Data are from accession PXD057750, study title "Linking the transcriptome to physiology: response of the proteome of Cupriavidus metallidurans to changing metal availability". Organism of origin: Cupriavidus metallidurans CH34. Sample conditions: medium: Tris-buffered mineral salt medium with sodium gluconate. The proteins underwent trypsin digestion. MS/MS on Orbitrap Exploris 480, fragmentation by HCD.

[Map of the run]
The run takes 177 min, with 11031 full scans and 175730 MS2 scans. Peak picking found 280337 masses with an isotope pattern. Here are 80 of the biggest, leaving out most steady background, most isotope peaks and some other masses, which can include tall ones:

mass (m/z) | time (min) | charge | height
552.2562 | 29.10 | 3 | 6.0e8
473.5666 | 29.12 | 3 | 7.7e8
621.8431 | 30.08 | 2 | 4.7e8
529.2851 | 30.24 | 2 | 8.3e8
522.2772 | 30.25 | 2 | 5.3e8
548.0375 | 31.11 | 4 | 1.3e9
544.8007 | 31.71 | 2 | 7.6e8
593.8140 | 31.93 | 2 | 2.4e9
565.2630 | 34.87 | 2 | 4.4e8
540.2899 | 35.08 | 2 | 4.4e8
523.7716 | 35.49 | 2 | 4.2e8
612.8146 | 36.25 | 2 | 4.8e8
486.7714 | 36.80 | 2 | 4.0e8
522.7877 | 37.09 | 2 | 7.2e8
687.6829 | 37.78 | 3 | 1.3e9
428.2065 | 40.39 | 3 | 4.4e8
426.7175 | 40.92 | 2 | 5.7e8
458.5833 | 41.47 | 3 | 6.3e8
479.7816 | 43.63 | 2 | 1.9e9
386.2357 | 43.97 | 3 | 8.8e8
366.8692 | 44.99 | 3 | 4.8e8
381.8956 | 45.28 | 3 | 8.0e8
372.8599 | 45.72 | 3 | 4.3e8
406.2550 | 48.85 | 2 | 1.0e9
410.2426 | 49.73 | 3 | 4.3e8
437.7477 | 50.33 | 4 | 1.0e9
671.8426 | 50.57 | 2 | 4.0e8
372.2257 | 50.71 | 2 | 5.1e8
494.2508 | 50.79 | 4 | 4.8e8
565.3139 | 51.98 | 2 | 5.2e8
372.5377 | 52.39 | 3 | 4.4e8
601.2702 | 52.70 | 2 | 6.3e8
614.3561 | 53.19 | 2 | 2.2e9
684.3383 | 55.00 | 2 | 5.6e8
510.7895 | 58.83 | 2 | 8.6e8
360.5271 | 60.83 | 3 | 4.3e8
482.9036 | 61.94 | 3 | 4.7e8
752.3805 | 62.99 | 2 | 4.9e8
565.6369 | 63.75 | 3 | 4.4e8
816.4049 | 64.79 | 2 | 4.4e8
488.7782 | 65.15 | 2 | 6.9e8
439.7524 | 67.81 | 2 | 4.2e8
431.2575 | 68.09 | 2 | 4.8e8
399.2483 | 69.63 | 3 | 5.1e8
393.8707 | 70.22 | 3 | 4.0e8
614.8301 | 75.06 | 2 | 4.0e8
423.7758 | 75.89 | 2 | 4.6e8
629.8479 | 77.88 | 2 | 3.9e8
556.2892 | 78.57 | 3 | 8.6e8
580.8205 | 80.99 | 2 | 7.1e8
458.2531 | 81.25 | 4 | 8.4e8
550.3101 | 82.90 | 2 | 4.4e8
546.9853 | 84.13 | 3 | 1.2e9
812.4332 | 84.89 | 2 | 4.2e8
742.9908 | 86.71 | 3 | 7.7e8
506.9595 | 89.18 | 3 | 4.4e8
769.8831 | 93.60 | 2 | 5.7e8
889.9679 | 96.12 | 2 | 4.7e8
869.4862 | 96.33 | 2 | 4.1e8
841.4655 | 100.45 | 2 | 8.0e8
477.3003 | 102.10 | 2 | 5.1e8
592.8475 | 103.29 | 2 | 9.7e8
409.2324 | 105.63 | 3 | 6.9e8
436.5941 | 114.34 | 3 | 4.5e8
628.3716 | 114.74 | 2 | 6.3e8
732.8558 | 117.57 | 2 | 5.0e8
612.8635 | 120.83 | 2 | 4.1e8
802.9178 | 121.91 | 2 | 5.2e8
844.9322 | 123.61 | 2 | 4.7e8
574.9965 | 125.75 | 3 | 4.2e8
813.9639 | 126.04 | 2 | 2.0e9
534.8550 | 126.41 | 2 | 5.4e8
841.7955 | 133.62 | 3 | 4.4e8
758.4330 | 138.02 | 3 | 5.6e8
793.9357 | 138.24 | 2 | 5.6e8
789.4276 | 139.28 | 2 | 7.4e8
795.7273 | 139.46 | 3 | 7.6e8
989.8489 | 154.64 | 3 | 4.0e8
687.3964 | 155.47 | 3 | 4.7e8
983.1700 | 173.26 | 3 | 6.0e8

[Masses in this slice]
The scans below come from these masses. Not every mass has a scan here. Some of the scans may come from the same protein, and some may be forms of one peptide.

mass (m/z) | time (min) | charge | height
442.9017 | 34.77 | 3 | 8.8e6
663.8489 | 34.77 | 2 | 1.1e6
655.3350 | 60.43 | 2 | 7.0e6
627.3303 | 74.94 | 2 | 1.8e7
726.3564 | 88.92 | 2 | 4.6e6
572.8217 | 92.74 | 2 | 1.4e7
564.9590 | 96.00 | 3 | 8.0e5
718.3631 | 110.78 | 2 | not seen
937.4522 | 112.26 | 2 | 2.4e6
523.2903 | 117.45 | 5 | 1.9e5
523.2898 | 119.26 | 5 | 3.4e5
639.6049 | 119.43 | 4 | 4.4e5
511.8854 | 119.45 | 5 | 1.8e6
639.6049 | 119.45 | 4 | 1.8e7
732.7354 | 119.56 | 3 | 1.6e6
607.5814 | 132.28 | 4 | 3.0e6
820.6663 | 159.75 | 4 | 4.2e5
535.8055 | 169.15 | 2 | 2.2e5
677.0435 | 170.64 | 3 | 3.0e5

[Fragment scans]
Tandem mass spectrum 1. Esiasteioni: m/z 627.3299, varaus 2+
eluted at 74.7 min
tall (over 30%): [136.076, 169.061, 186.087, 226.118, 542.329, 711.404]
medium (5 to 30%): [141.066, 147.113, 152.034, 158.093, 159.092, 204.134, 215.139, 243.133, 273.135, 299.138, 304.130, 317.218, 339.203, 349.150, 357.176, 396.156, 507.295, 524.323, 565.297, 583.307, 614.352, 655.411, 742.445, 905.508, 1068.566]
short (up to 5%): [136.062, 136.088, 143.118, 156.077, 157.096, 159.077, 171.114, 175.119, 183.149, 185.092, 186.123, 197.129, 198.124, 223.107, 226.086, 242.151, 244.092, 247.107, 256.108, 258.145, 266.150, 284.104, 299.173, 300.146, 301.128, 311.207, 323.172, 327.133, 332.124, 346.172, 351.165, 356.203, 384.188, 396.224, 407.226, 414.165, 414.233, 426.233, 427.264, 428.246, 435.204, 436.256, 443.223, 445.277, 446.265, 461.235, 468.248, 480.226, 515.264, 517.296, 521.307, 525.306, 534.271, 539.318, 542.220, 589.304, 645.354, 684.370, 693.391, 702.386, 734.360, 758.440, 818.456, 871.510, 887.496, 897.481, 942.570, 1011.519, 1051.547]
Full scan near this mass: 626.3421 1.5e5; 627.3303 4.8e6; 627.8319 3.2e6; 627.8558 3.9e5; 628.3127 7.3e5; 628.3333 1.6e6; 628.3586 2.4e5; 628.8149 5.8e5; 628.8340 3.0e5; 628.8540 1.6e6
Best hit: GQYYSLPQLGK
Confidence: confident
Peak identities: 136.076 is imm. Y, 143.118 is internal LG-CO, 147.113 is y1, 158.093 is a2, 169.061 is b2-NH3, 171.114 is internal LG, 186.087 is b2, 186.123 is y2-H2O, 198.124 is internal PQ-CO, 204.134 is y2, 226.118 is internal PQ, 242.151 is internal QL, 299.138 is internal YY-CO, 299.173 is internal QLG, 317.218 is y3, 327.133 is internal YY, 332.124 is b3-NH3, 339.203 is internal LPQ, 349.150 is b3, 396.156 is internal YYS-H2O, 396.224 is internal PQLG, 414.165 is internal YYS, 426.233 is internal SLPQ, 427.264 is y4-H2O, 428.246 is y4-NH3, 445.277 is y4, 461.235 is internal YSLP, 525.306 is y5-NH3, 542.220 is internal QYYS, 542.329 is y5, 655.411 is y6, 742.445 is y7, 887.496 is y8-H2O, 905.508 is y8, 1051.547 is y9-NH3, 1068.566 is y9

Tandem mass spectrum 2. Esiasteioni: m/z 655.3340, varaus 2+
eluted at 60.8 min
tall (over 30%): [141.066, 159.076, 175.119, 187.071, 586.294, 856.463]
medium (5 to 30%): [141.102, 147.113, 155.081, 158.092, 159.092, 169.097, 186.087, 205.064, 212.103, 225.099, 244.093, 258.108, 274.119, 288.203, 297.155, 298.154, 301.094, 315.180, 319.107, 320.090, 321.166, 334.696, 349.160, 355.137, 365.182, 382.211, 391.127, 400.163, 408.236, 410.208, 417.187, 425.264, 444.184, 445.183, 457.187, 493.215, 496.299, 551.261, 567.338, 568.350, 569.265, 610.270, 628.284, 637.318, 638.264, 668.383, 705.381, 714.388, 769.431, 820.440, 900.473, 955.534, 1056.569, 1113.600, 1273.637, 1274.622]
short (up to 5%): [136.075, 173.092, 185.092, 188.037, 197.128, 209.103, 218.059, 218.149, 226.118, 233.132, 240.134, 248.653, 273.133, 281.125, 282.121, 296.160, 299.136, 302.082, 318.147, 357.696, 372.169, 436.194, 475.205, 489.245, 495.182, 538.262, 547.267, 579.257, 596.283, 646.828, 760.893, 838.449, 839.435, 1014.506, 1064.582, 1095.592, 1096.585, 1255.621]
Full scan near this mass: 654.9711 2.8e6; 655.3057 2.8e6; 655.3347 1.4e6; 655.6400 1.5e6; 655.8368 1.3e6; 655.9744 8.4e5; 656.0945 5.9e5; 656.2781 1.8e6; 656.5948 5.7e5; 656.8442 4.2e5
Best hit: [-17.0265]-QLANWKPNAER
Confidence: confident
Peak identities: 158.092 is y1-NH3, 159.092 is imm. W, 175.119 is y1, 197.128 is a2, 296.160 is b3, 357.696 is y6++, 372.169 is internal ANW, 382.211 is a4, 410.208 is b4, 489.245 is y4, 569.265 is y5-NH3, 579.257 is b5-NH3, 586.294 is y5, 596.283 is b5, 646.828 is precursor-NH3++, 714.388 is y6, 900.473 is y7, 1014.506 is y8
Apparently also in the isolation window: GEADGM[+15.9949]IC[+57.0215]GTVSTTAAHLR [z=3] - 187.071 is b2, 258.108 is b3, 288.203 is y2, 425.264 is y3, 496.299 is y4, 567.338 is y5, 668.383 is y6, 769.431 is y7, 856.463 is y8, 955.534 is y9, 1113.600 is y11, 1273.637 is y12

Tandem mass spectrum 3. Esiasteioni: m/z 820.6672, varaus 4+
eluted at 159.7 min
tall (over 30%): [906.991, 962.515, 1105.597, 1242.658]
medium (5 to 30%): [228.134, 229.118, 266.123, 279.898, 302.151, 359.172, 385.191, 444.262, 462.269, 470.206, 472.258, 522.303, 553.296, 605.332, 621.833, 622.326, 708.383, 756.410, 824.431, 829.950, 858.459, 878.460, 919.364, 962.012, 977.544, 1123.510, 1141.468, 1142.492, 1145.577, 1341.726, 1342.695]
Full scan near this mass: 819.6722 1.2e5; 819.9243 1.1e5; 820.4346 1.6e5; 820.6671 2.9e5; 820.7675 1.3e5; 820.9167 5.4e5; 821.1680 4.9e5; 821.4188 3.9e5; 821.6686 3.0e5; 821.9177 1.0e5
Best hit: WGMQAFDTFGVVQPGFGIVHQVNLEYLAR
Confidence: probable
Peak identities: 228.134 is internal VQ, 266.123 is internal HQ, 302.151 is internal PGF, 359.172 is internal PGFG, 522.303 is y4, 553.296 is y9++, 621.833 is y10++, 756.410 is y13++, 829.950 is y14++, 858.459 is y15++, 878.460 is y7, 906.991 is y16++, 919.364 is b8-H2O, 962.012 is y17-H2O++, 962.515 is y17-NH3++, 977.544 is y8, 1105.597 is y9, 1141.468 is b10, 1242.658 is y10, 1341.726 is y11

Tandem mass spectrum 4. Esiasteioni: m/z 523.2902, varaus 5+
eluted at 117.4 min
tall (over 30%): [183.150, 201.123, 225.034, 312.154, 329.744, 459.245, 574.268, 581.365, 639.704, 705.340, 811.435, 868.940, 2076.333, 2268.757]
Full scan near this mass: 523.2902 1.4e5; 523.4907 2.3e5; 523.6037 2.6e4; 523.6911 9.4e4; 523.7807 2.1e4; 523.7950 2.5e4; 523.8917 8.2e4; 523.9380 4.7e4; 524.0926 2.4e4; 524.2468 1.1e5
Best hit: KIEPLVPVDLVVDH[+57.0215]SVQIDHFR
Confidence: unlikely
Peak identities: 312.154 is internal PVD, 459.245 is y3, 574.268 is y4, 581.365 is b5, 705.340 is y11++, 811.435 is y13++, 868.940 is y14++

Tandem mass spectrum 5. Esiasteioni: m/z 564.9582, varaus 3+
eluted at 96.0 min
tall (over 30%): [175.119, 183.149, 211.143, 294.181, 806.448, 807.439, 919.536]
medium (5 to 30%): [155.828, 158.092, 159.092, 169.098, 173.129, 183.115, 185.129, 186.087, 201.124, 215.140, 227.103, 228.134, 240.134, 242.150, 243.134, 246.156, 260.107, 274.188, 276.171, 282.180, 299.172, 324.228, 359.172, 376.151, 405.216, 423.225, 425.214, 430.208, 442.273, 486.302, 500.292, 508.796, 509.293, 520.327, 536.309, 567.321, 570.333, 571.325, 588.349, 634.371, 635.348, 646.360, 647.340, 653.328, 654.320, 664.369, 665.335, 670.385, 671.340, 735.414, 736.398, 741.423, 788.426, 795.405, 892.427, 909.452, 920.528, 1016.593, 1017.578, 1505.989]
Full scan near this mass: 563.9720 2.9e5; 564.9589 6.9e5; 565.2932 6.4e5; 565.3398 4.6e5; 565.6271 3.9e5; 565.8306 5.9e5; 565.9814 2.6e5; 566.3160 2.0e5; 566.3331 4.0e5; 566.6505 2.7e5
Best hit: EKNALDLNMQLEFK
Confidence: confident
Peak identities: 240.134 is b2-H2O, 276.171 is y2-H2O, 294.181 is y2, 299.172 is internal NAL, 405.216 is y3-H2O, 423.225 is y3, 425.214 is b4-H2O, 536.309 is y4, 646.360 is y5-H2O, 647.340 is y5-NH3, 653.328 is b6-H2O, 664.369 is y5, 671.340 is b6, 795.405 is y6, 892.427 is y7-NH3, 909.452 is y7

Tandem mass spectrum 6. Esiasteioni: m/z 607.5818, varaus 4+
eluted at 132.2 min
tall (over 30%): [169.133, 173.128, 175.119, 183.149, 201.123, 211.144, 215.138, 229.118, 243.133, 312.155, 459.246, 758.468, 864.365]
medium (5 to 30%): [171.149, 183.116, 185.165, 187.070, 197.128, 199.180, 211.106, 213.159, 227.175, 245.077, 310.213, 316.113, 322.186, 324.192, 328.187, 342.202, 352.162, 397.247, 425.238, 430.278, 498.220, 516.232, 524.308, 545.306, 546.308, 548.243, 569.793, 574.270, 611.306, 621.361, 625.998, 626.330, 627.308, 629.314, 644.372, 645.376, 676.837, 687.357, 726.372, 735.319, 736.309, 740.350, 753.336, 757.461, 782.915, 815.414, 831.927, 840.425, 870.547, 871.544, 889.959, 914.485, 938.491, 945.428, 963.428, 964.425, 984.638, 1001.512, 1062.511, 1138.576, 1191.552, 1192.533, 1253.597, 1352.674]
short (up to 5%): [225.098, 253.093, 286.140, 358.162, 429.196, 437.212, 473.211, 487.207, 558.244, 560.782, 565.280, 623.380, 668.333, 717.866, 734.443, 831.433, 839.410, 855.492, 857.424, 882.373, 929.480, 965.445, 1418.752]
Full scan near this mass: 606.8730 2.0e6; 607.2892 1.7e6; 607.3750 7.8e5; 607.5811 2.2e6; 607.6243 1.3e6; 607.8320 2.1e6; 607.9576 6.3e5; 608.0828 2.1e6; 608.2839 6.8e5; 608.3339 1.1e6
Best hit: IEPLVPVDLVVDHSVQIDHFR
Confidence: confident
Peak identities: 175.119 is y1, 215.138 is a2, 243.133 is b2, 310.213 is internal PLV, 312.155 is internal PVD, 322.186 is y2, 328.187 is internal VDL, 352.162 is internal VDH, 425.238 is internal PVDL, 459.246 is y3, 524.308 is internal PVDLV, 560.782 is y9-H2O++, 569.793 is y9++, 574.270 is y4, 621.361 is internal PLVPVD, 625.998 is y16+++, 626.330 is y16+++ M+1, 627.308 is y10++, 668.333 is y11-NH3++, 676.837 is y11++, 687.357 is y5, 717.866 is y12-NH3++, 726.372 is y12++, 782.915 is y13++, 815.414 is y6, 831.433 is y14-H2O++, 840.425 is y14++, 889.959 is y15++, 914.485 is y7, 929.480 is y16-H2O++, 938.491 is y16++, 1001.512 is y8, 1138.576 is y9, 1253.597 is y10, 1352.674 is y11
Apparently also in the isolation window: EVLLLVDALAR [z=2] - 229.118 is b2, 342.202 is b3, 430.278 is y4, 545.306 is y5, 644.372 is y6

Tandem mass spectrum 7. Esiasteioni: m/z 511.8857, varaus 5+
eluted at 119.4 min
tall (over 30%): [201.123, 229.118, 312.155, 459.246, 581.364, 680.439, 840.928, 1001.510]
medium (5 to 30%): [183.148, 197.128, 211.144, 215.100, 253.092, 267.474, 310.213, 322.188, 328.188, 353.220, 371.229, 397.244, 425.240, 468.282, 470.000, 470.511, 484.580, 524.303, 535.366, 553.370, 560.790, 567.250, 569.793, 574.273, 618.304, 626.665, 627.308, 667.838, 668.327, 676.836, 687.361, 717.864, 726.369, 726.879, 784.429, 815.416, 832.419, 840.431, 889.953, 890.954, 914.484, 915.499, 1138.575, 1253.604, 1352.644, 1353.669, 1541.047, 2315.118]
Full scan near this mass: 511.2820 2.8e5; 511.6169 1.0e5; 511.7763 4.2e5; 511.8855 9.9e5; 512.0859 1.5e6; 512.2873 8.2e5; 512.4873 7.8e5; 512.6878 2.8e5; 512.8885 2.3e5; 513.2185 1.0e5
Relative to scan 6, the neutral mass is about 128.09 Da heavier. The peaks in common include scan 6's y9, y9++, y10, y10++, y11++, y12++, y14++ and y15++. Shifted by that mass: scan 6's b2 to 371.229 (b3 here).
Best hit: KIEPLVPVDLVVDHSVQIDHFR
Confidence: confident
Peak identities: 183.148 is internal PL-CO, 197.128 is internal VP, 201.123 is internal DL-CO, 211.144 is internal PL, 229.118 is internal DL, 253.092 is internal DH, 310.213 is internal PLV, 312.155 is internal PVD, 322.188 is y2, 328.188 is internal VDL, 353.220 is b3-H2O, 371.229 is b3, 425.240 is internal PVDL, 459.246 is y3, 468.282 is b4, 484.580 is y12+++, 553.370 is a5, 560.790 is y9-H2O++, 569.793 is y9++, 574.273 is y4, 581.364 is b5, 618.304 is y10-H2O++, 627.308 is y10++, 667.838 is y11-H2O++, 668.327 is y11-NH3++, 676.836 is y11++, 680.439 is b6, 687.361 is y5, 717.864 is y12-NH3++, 726.369 is y12++, 815.416 is y6, 840.431 is y14++, 889.953 is y15++, 914.484 is y7, 1001.510 is y8, 1138.575 is y9, 1253.604 is y10

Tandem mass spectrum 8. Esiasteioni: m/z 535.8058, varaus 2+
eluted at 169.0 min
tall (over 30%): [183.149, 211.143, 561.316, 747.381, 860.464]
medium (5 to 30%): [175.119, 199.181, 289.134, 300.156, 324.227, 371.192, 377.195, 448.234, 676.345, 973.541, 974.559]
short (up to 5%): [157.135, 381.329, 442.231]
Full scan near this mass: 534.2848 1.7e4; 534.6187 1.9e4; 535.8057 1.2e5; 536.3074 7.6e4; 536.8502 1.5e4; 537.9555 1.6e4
Best hit: PLLADLAAMR
Confidence: confident
Peak identities: 175.119 is y1, 183.149 is a2, 211.143 is b2, 289.134 is y2-NH3, 300.156 is internal LAD, 324.227 is b3, 371.192 is internal ADLA, 377.195 is y3, 448.234 is y4, 561.316 is y5, 676.345 is y6, 747.381 is y7, 860.464 is y8, 973.541 is y9

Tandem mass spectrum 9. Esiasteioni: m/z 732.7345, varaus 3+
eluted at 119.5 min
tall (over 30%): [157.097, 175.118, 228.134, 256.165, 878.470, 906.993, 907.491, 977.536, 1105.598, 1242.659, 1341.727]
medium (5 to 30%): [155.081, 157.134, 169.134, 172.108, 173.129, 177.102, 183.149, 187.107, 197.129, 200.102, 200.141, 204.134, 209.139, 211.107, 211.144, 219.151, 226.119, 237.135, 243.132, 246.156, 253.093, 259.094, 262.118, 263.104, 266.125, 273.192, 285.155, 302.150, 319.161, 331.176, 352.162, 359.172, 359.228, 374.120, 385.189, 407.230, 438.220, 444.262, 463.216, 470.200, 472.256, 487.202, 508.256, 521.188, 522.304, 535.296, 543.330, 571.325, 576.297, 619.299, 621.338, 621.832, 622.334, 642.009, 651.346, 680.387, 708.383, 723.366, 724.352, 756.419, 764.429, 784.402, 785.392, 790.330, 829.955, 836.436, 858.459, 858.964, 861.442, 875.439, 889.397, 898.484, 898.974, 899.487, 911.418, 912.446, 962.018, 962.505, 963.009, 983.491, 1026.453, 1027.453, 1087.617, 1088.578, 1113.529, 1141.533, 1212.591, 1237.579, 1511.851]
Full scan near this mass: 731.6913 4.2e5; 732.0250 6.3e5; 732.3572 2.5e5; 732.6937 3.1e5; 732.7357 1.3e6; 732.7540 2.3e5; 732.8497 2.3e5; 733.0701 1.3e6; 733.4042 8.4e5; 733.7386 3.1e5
Compared with scan 3, this peptide measures about 1083.46 Da lighter. Shared peaks include that scan's y9, y10, y10++, y11, y13++, y14++, y15++ and y16++.
Best hit: GVVQPGFGIVHQVNLEYLAR
Confidence: confident
Peak identities: 157.097 is b2, 175.118 is y1, 246.156 is y2, 256.165 is b3, 262.118 is internal GFG, 302.150 is internal PGF, 359.172 is internal PGFG, 472.256 is internal PGFGI, 522.304 is y4, 571.325 is internal PGFGIV, 621.832 is y10++, 622.334 is y10++ M+1, 651.346 is y5, 756.419 is y13++, 764.429 is y6, 829.955 is y14++, 858.459 is y15++, 858.964 is y15++ M+1, 861.442 is y7-NH3, 878.470 is y7, 898.484 is y16-NH3++, 906.993 is y16++, 907.491 is y16++ M+1, 962.018 is y17-H2O++, 962.505 is y17-NH3++, 963.009 is y17-NH3++ M+1, 977.536 is y8, 1088.578 is y9-NH3, 1105.598 is y9, 1242.659 is y10, 1341.727 is y11

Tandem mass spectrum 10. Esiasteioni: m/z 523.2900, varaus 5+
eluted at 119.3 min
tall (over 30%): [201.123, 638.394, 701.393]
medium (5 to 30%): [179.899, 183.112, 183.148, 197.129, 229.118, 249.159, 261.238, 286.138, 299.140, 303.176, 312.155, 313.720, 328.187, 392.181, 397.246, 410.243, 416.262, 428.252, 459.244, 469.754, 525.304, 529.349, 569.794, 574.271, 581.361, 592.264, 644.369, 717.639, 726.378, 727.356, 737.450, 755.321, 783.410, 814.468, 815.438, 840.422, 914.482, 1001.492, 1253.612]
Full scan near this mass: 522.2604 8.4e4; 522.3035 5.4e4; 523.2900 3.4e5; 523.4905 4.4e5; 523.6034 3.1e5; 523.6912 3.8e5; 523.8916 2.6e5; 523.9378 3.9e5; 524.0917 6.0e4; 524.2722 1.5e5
Best hit: K[+57.0215]IEPLVPVDLVVDHSVQIDHFR
Confidence: possible
Runners-up: [+57.0215]-KIEPLVPVDLVVDHSVQIDHFR [unlikely]
Peak identities (best match): 312.155 is internal PVD, 328.187 is internal VDL, 410.243 is b3-H2O, 428.252 is b3, 459.244 is y3, 525.304 is b4, 569.794 is y9++, 574.271 is y4, 638.394 is b5, 726.378 is y12++, 737.450 is b6, 840.422 is y14++, 914.482 is y7, 1253.612 is y10

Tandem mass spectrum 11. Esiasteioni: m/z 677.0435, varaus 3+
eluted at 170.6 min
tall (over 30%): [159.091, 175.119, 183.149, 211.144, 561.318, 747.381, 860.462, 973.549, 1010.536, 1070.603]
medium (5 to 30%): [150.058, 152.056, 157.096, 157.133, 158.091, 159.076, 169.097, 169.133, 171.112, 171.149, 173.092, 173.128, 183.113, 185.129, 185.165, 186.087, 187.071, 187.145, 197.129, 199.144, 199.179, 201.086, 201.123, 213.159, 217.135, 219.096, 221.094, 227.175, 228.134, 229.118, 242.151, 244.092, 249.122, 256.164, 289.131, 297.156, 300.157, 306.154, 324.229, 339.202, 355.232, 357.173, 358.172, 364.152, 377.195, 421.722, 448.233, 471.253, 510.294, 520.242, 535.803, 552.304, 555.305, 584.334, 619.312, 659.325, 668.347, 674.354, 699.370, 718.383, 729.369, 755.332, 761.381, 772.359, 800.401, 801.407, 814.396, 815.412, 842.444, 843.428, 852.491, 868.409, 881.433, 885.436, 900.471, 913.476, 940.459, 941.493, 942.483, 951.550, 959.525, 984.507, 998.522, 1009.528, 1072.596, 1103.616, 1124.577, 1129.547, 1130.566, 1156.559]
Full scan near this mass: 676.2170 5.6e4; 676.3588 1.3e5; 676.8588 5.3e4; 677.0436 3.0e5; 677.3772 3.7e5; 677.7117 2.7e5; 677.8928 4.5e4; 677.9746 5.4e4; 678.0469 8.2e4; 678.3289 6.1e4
Against scan 8, this peptide measures about 958.51 Da heavier. The peaks in common include scan 8's y1, y3, y4, y5, y7 and y9.
Best hit: VVLQDFTGVPLLADLAAMR
Confidence: confident
Peak identities: 158.091 is y1-NH3, 171.149 is a2, 175.119 is y1, 199.144 is b2, 256.164 is internal LAA, 289.131 is y2-NH3, 300.157 is internal LAD, 306.154 is y2, 324.229 is internal PLL, 364.152 is internal DFT, 377.195 is y3, 448.233 is y4, 510.294 is internal PLLAD, 535.803 is y10++, 555.305 is b5, 561.318 is y5, 659.325 is y6-NH3, 729.369 is y7-H2O, 747.381 is y7, 842.444 is b8-H2O, 843.428 is b8-NH3, 860.462 is b8, 942.483 is b9-NH3, 959.525 is b9, 973.549 is y9, 1070.603 is y10

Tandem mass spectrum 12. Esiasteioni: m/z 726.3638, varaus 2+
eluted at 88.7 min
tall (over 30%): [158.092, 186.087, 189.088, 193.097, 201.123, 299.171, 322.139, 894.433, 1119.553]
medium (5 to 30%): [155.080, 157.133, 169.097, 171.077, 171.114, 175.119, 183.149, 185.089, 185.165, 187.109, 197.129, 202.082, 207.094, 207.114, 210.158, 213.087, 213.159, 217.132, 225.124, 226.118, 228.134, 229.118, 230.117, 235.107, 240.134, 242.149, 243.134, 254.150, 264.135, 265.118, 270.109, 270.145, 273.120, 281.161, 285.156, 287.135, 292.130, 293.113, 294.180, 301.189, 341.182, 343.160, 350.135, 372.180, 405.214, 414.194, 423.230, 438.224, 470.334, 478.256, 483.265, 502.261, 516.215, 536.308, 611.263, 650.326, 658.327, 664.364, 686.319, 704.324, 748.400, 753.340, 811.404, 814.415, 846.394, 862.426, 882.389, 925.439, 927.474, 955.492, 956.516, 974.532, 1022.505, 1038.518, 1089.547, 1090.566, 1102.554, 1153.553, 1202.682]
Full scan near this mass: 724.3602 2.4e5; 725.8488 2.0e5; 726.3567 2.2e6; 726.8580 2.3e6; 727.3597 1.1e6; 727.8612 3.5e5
Relative to scan 5, this peptide measures about 241.14 Da lighter. The peaks in common include that scan's y2, y3, y4 and y5.
Best hit: NALDLNM[+15.9949]QLEFK
Confidence: confident
Peak identities: 158.092 is a2, 186.087 is b2, 281.161 is b3-H2O, 294.180 is y2, 299.171 is b3, 343.160 is internal DLN, 405.214 is y3-H2O, 414.194 is b4, 423.230 is y3, 536.308 is y4, 664.364 is y5, 811.404 is y6, 925.439 is y7, 974.532 is y8-CH4SO, 1038.518 is y8, 1153.553 is y9

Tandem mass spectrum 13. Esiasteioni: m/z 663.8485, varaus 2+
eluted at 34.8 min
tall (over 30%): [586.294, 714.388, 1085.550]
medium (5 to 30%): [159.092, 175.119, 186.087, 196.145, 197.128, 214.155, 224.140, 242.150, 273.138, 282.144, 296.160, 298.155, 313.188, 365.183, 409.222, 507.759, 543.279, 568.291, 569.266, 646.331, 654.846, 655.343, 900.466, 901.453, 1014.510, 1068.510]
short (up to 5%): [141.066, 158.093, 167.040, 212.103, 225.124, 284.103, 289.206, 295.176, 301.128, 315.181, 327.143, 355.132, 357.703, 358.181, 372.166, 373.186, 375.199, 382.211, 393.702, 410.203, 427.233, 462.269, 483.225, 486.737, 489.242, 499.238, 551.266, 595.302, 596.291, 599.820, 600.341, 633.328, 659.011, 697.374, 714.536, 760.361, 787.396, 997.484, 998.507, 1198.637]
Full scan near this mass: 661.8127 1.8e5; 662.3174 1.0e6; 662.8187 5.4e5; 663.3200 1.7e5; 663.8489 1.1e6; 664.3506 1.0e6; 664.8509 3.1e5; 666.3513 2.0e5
Relative to scan 2, this peptide measures about 17.03 Da heavier. Recurring here: scan 2's y1, y4, y5, y6, y7 and y8. Shifted by that mass: scan 2's b3 to 313.188, b4 to 427.233.
Best hit: QLANWKPNAER
Confidence: confident
Peak identities: 158.093 is y1-NH3, 159.092 is imm. W, 175.119 is y1, 186.087 is internal AN, 212.103 is internal PN, 214.155 is a2, 224.140 is b2-H2O, 225.124 is b2-NH3, 242.150 is b2, 295.176 is b3-H2O, 296.160 is b3-NH3, 301.128 is internal NW, 313.188 is b3, 315.181 is internal WK, 372.166 is internal ANW, 375.199 is y3, 409.222 is b4-H2O, 410.203 is b4-NH3, 427.233 is b4, 489.242 is y4, 507.759 is y8++, 543.279 is y9++, 569.266 is y5-NH3, 586.294 is y5, 595.302 is b5-H2O, 599.820 is y10++, 654.846 is precursor-H2O++, 655.343 is precursor-NH3++, 714.388 is y6, 900.466 is y7, 997.484 is y8-NH3, 1014.510 is y8, 1085.550 is y9, 1198.637 is y10

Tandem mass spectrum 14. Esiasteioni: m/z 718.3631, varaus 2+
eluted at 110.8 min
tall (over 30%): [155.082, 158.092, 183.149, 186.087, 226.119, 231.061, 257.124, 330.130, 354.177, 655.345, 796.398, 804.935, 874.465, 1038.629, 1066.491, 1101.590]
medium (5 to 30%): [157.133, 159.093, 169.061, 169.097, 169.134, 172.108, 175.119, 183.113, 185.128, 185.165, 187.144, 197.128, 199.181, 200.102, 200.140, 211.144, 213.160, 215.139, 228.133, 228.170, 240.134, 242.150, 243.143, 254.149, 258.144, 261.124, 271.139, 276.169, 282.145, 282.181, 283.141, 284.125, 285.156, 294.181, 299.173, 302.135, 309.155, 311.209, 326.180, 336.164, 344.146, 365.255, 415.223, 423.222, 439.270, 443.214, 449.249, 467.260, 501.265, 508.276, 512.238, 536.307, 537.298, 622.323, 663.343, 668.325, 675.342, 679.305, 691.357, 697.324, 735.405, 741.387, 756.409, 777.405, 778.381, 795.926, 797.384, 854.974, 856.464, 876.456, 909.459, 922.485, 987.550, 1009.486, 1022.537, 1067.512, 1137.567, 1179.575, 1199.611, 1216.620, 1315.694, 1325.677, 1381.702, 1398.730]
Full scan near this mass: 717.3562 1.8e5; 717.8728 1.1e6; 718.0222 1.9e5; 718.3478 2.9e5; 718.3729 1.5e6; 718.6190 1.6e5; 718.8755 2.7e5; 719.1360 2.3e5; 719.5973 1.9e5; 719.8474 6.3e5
Relative to scan 12, this peptide measures about 16.00 Da lighter. The peaks in common include scan 12's b2, b3, y2, y3 and y4. Moved by the same mass: scan 12's y7 to 909.459, y8 to 1022.537, y9 to 1137.567.
Best hit: NALDLNMQLEFK
Confidence: confident
Peak identities: 158.092 is a2, 169.061 is b2-NH3, 186.087 is b2, 276.169 is y2-H2O, 282.145 is b3-NH3, 294.181 is y2, 299.173 is b3, 423.222 is y3, 536.307 is y4, 777.405 is y6-H2O, 778.381 is y6-NH3, 909.459 is y7, 1022.537 is y8, 1137.567 is y9

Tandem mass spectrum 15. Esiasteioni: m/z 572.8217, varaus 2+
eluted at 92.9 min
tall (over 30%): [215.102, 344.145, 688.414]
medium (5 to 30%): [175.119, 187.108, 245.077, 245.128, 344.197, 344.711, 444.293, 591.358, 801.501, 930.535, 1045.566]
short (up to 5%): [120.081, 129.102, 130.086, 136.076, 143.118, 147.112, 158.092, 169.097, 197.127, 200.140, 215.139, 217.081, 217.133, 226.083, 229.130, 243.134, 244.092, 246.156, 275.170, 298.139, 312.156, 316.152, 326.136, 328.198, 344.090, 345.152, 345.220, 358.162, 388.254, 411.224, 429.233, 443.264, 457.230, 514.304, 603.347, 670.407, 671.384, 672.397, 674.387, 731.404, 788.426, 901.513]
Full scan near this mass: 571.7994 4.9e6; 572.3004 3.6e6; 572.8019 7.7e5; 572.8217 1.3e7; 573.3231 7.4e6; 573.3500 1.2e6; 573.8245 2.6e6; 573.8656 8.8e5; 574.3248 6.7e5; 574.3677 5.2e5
Best hit: VDEIPFVVAR
Confidence: confident
Peak identities: 120.081 is imm. F, 158.092 is y1-NH3, 175.119 is y1, 187.108 is a2, 215.102 is b2, 215.139 is internal EI-CO, 217.081 is internal DE-CO, 217.133 is internal PF-CO, 229.130 is y2-NH3, 243.134 is internal EI, 245.077 is internal DE, 245.128 is internal PF, 246.156 is y2, 316.152 is a3, 326.136 is b3-H2O, 328.198 is y3-NH3, 344.145 is b3, 344.197 is internal PFV, 344.711 is y6++, 345.220 is y3, 358.162 is internal DEI, 429.233 is a4, 443.264 is internal PFVV, 444.293 is y4, 457.230 is b4, 514.304 is internal PFVVA, 591.358 is y5, 671.384 is y6-NH3, 688.414 is y6, 801.501 is y7, 930.535 is y8, 1045.566 is y9

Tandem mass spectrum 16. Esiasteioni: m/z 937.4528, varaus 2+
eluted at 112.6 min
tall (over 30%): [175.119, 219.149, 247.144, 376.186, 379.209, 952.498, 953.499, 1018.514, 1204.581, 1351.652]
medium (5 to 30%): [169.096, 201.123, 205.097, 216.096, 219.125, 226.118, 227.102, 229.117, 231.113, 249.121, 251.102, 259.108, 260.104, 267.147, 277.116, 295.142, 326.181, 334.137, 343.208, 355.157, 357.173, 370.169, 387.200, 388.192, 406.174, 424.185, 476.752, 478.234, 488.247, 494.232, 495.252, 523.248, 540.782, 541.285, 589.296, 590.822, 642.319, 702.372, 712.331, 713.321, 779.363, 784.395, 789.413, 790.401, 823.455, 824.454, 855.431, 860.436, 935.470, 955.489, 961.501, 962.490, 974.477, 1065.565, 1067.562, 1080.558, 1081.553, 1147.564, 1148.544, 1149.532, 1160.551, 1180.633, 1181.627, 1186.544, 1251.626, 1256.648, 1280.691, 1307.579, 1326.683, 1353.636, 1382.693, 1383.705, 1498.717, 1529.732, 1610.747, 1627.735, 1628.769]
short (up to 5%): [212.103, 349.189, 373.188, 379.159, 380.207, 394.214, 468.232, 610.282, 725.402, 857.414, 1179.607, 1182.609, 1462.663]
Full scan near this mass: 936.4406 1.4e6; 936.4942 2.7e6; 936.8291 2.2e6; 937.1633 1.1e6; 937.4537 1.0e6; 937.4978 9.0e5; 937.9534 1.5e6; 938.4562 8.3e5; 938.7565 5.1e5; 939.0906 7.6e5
Best hit: FVEFFGEGTASLTTPDR
Confidence: confident
Peak identities: 175.119 is y1, 201.123 is internal SL, 205.097 is internal FG, 219.149 is a2, 229.117 is internal VE, 247.144 is b2, 249.121 is internal EF-CO, 259.108 is internal EF-H2O, 267.147 is internal FF-CO, 277.116 is internal EF, 295.142 is internal FF, 334.137 is internal FGE, 370.169 is y3-NH3, 376.186 is b3, 387.200 is y3, 406.174 is internal EFF-H2O, 424.185 is internal EFF, 488.247 is y4, 523.248 is b4, 589.296 is y5, 702.372 is y6, 789.413 is y7, 860.436 is y8, 961.501 is y9, 1018.514 is y10, 1147.564 is y11, 1204.581 is y12, 1351.652 is y13, 1498.717 is y14, 1610.747 is y15-NH3, 1627.735 is y15

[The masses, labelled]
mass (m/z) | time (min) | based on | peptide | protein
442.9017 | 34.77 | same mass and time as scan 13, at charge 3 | QLANWKPNAER | acnA2
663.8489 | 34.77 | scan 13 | QLANWKPNAER | acnA2
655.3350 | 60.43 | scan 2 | [-17.0265]-QLANWKPNAER | acnA2
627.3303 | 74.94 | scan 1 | GQYYSLPQLGK | acnA2
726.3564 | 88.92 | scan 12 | NALDLNM[+15.9949]QLEFK | acnA2
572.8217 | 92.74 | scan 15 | VDEIPFVVAR | acnA2
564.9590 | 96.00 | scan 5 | EKNALDLNMQLEFK | acnA2
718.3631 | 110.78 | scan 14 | NALDLNMQLEFK | acnA2
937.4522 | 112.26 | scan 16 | FVEFFGEGTASLTTPDR | acnA2
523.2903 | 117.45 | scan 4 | KIEPLVPVDLVVDH[+57.0215]SVQIDHFR (only a guess) | acnA2, if the peptide is right
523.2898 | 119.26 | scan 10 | K[+57.0215]IEPLVPVDLVVDHSVQIDHFR (only a guess) | acnA2, if the peptide is right
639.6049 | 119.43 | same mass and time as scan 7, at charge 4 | KIEPLVPVDLVVDHSVQIDHFR | acnA2
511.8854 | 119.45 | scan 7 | KIEPLVPVDLVVDHSVQIDHFR | acnA2
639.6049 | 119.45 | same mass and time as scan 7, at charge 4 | KIEPLVPVDLVVDHSVQIDHFR | acnA2
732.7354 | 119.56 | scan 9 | GVVQPGFGIVHQVNLEYLAR | acnA2
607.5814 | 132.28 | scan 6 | IEPLVPVDLVVDHSVQIDHFR | acnA2
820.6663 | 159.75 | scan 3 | WGMQAFDTFGVVQPGFGIVHQVNLEYLAR | acnA2
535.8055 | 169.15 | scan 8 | PLLADLAAMR | acnA2
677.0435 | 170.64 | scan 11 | VVLQDFTGVPLLADLAAMR | acnA2

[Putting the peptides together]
- Scans 1, 2, 3, 5, 6, 7, 8, 9, 11, 12, 13, 14, 15 and 16: 12 peptides of Aconitate hydratase (acnA2, Q1LKF7). These scans cover residues 20-30, 66-105, 117-152, 163-191 and 281-297 of its 901 residues. Scans 4 and 10 may belong here too.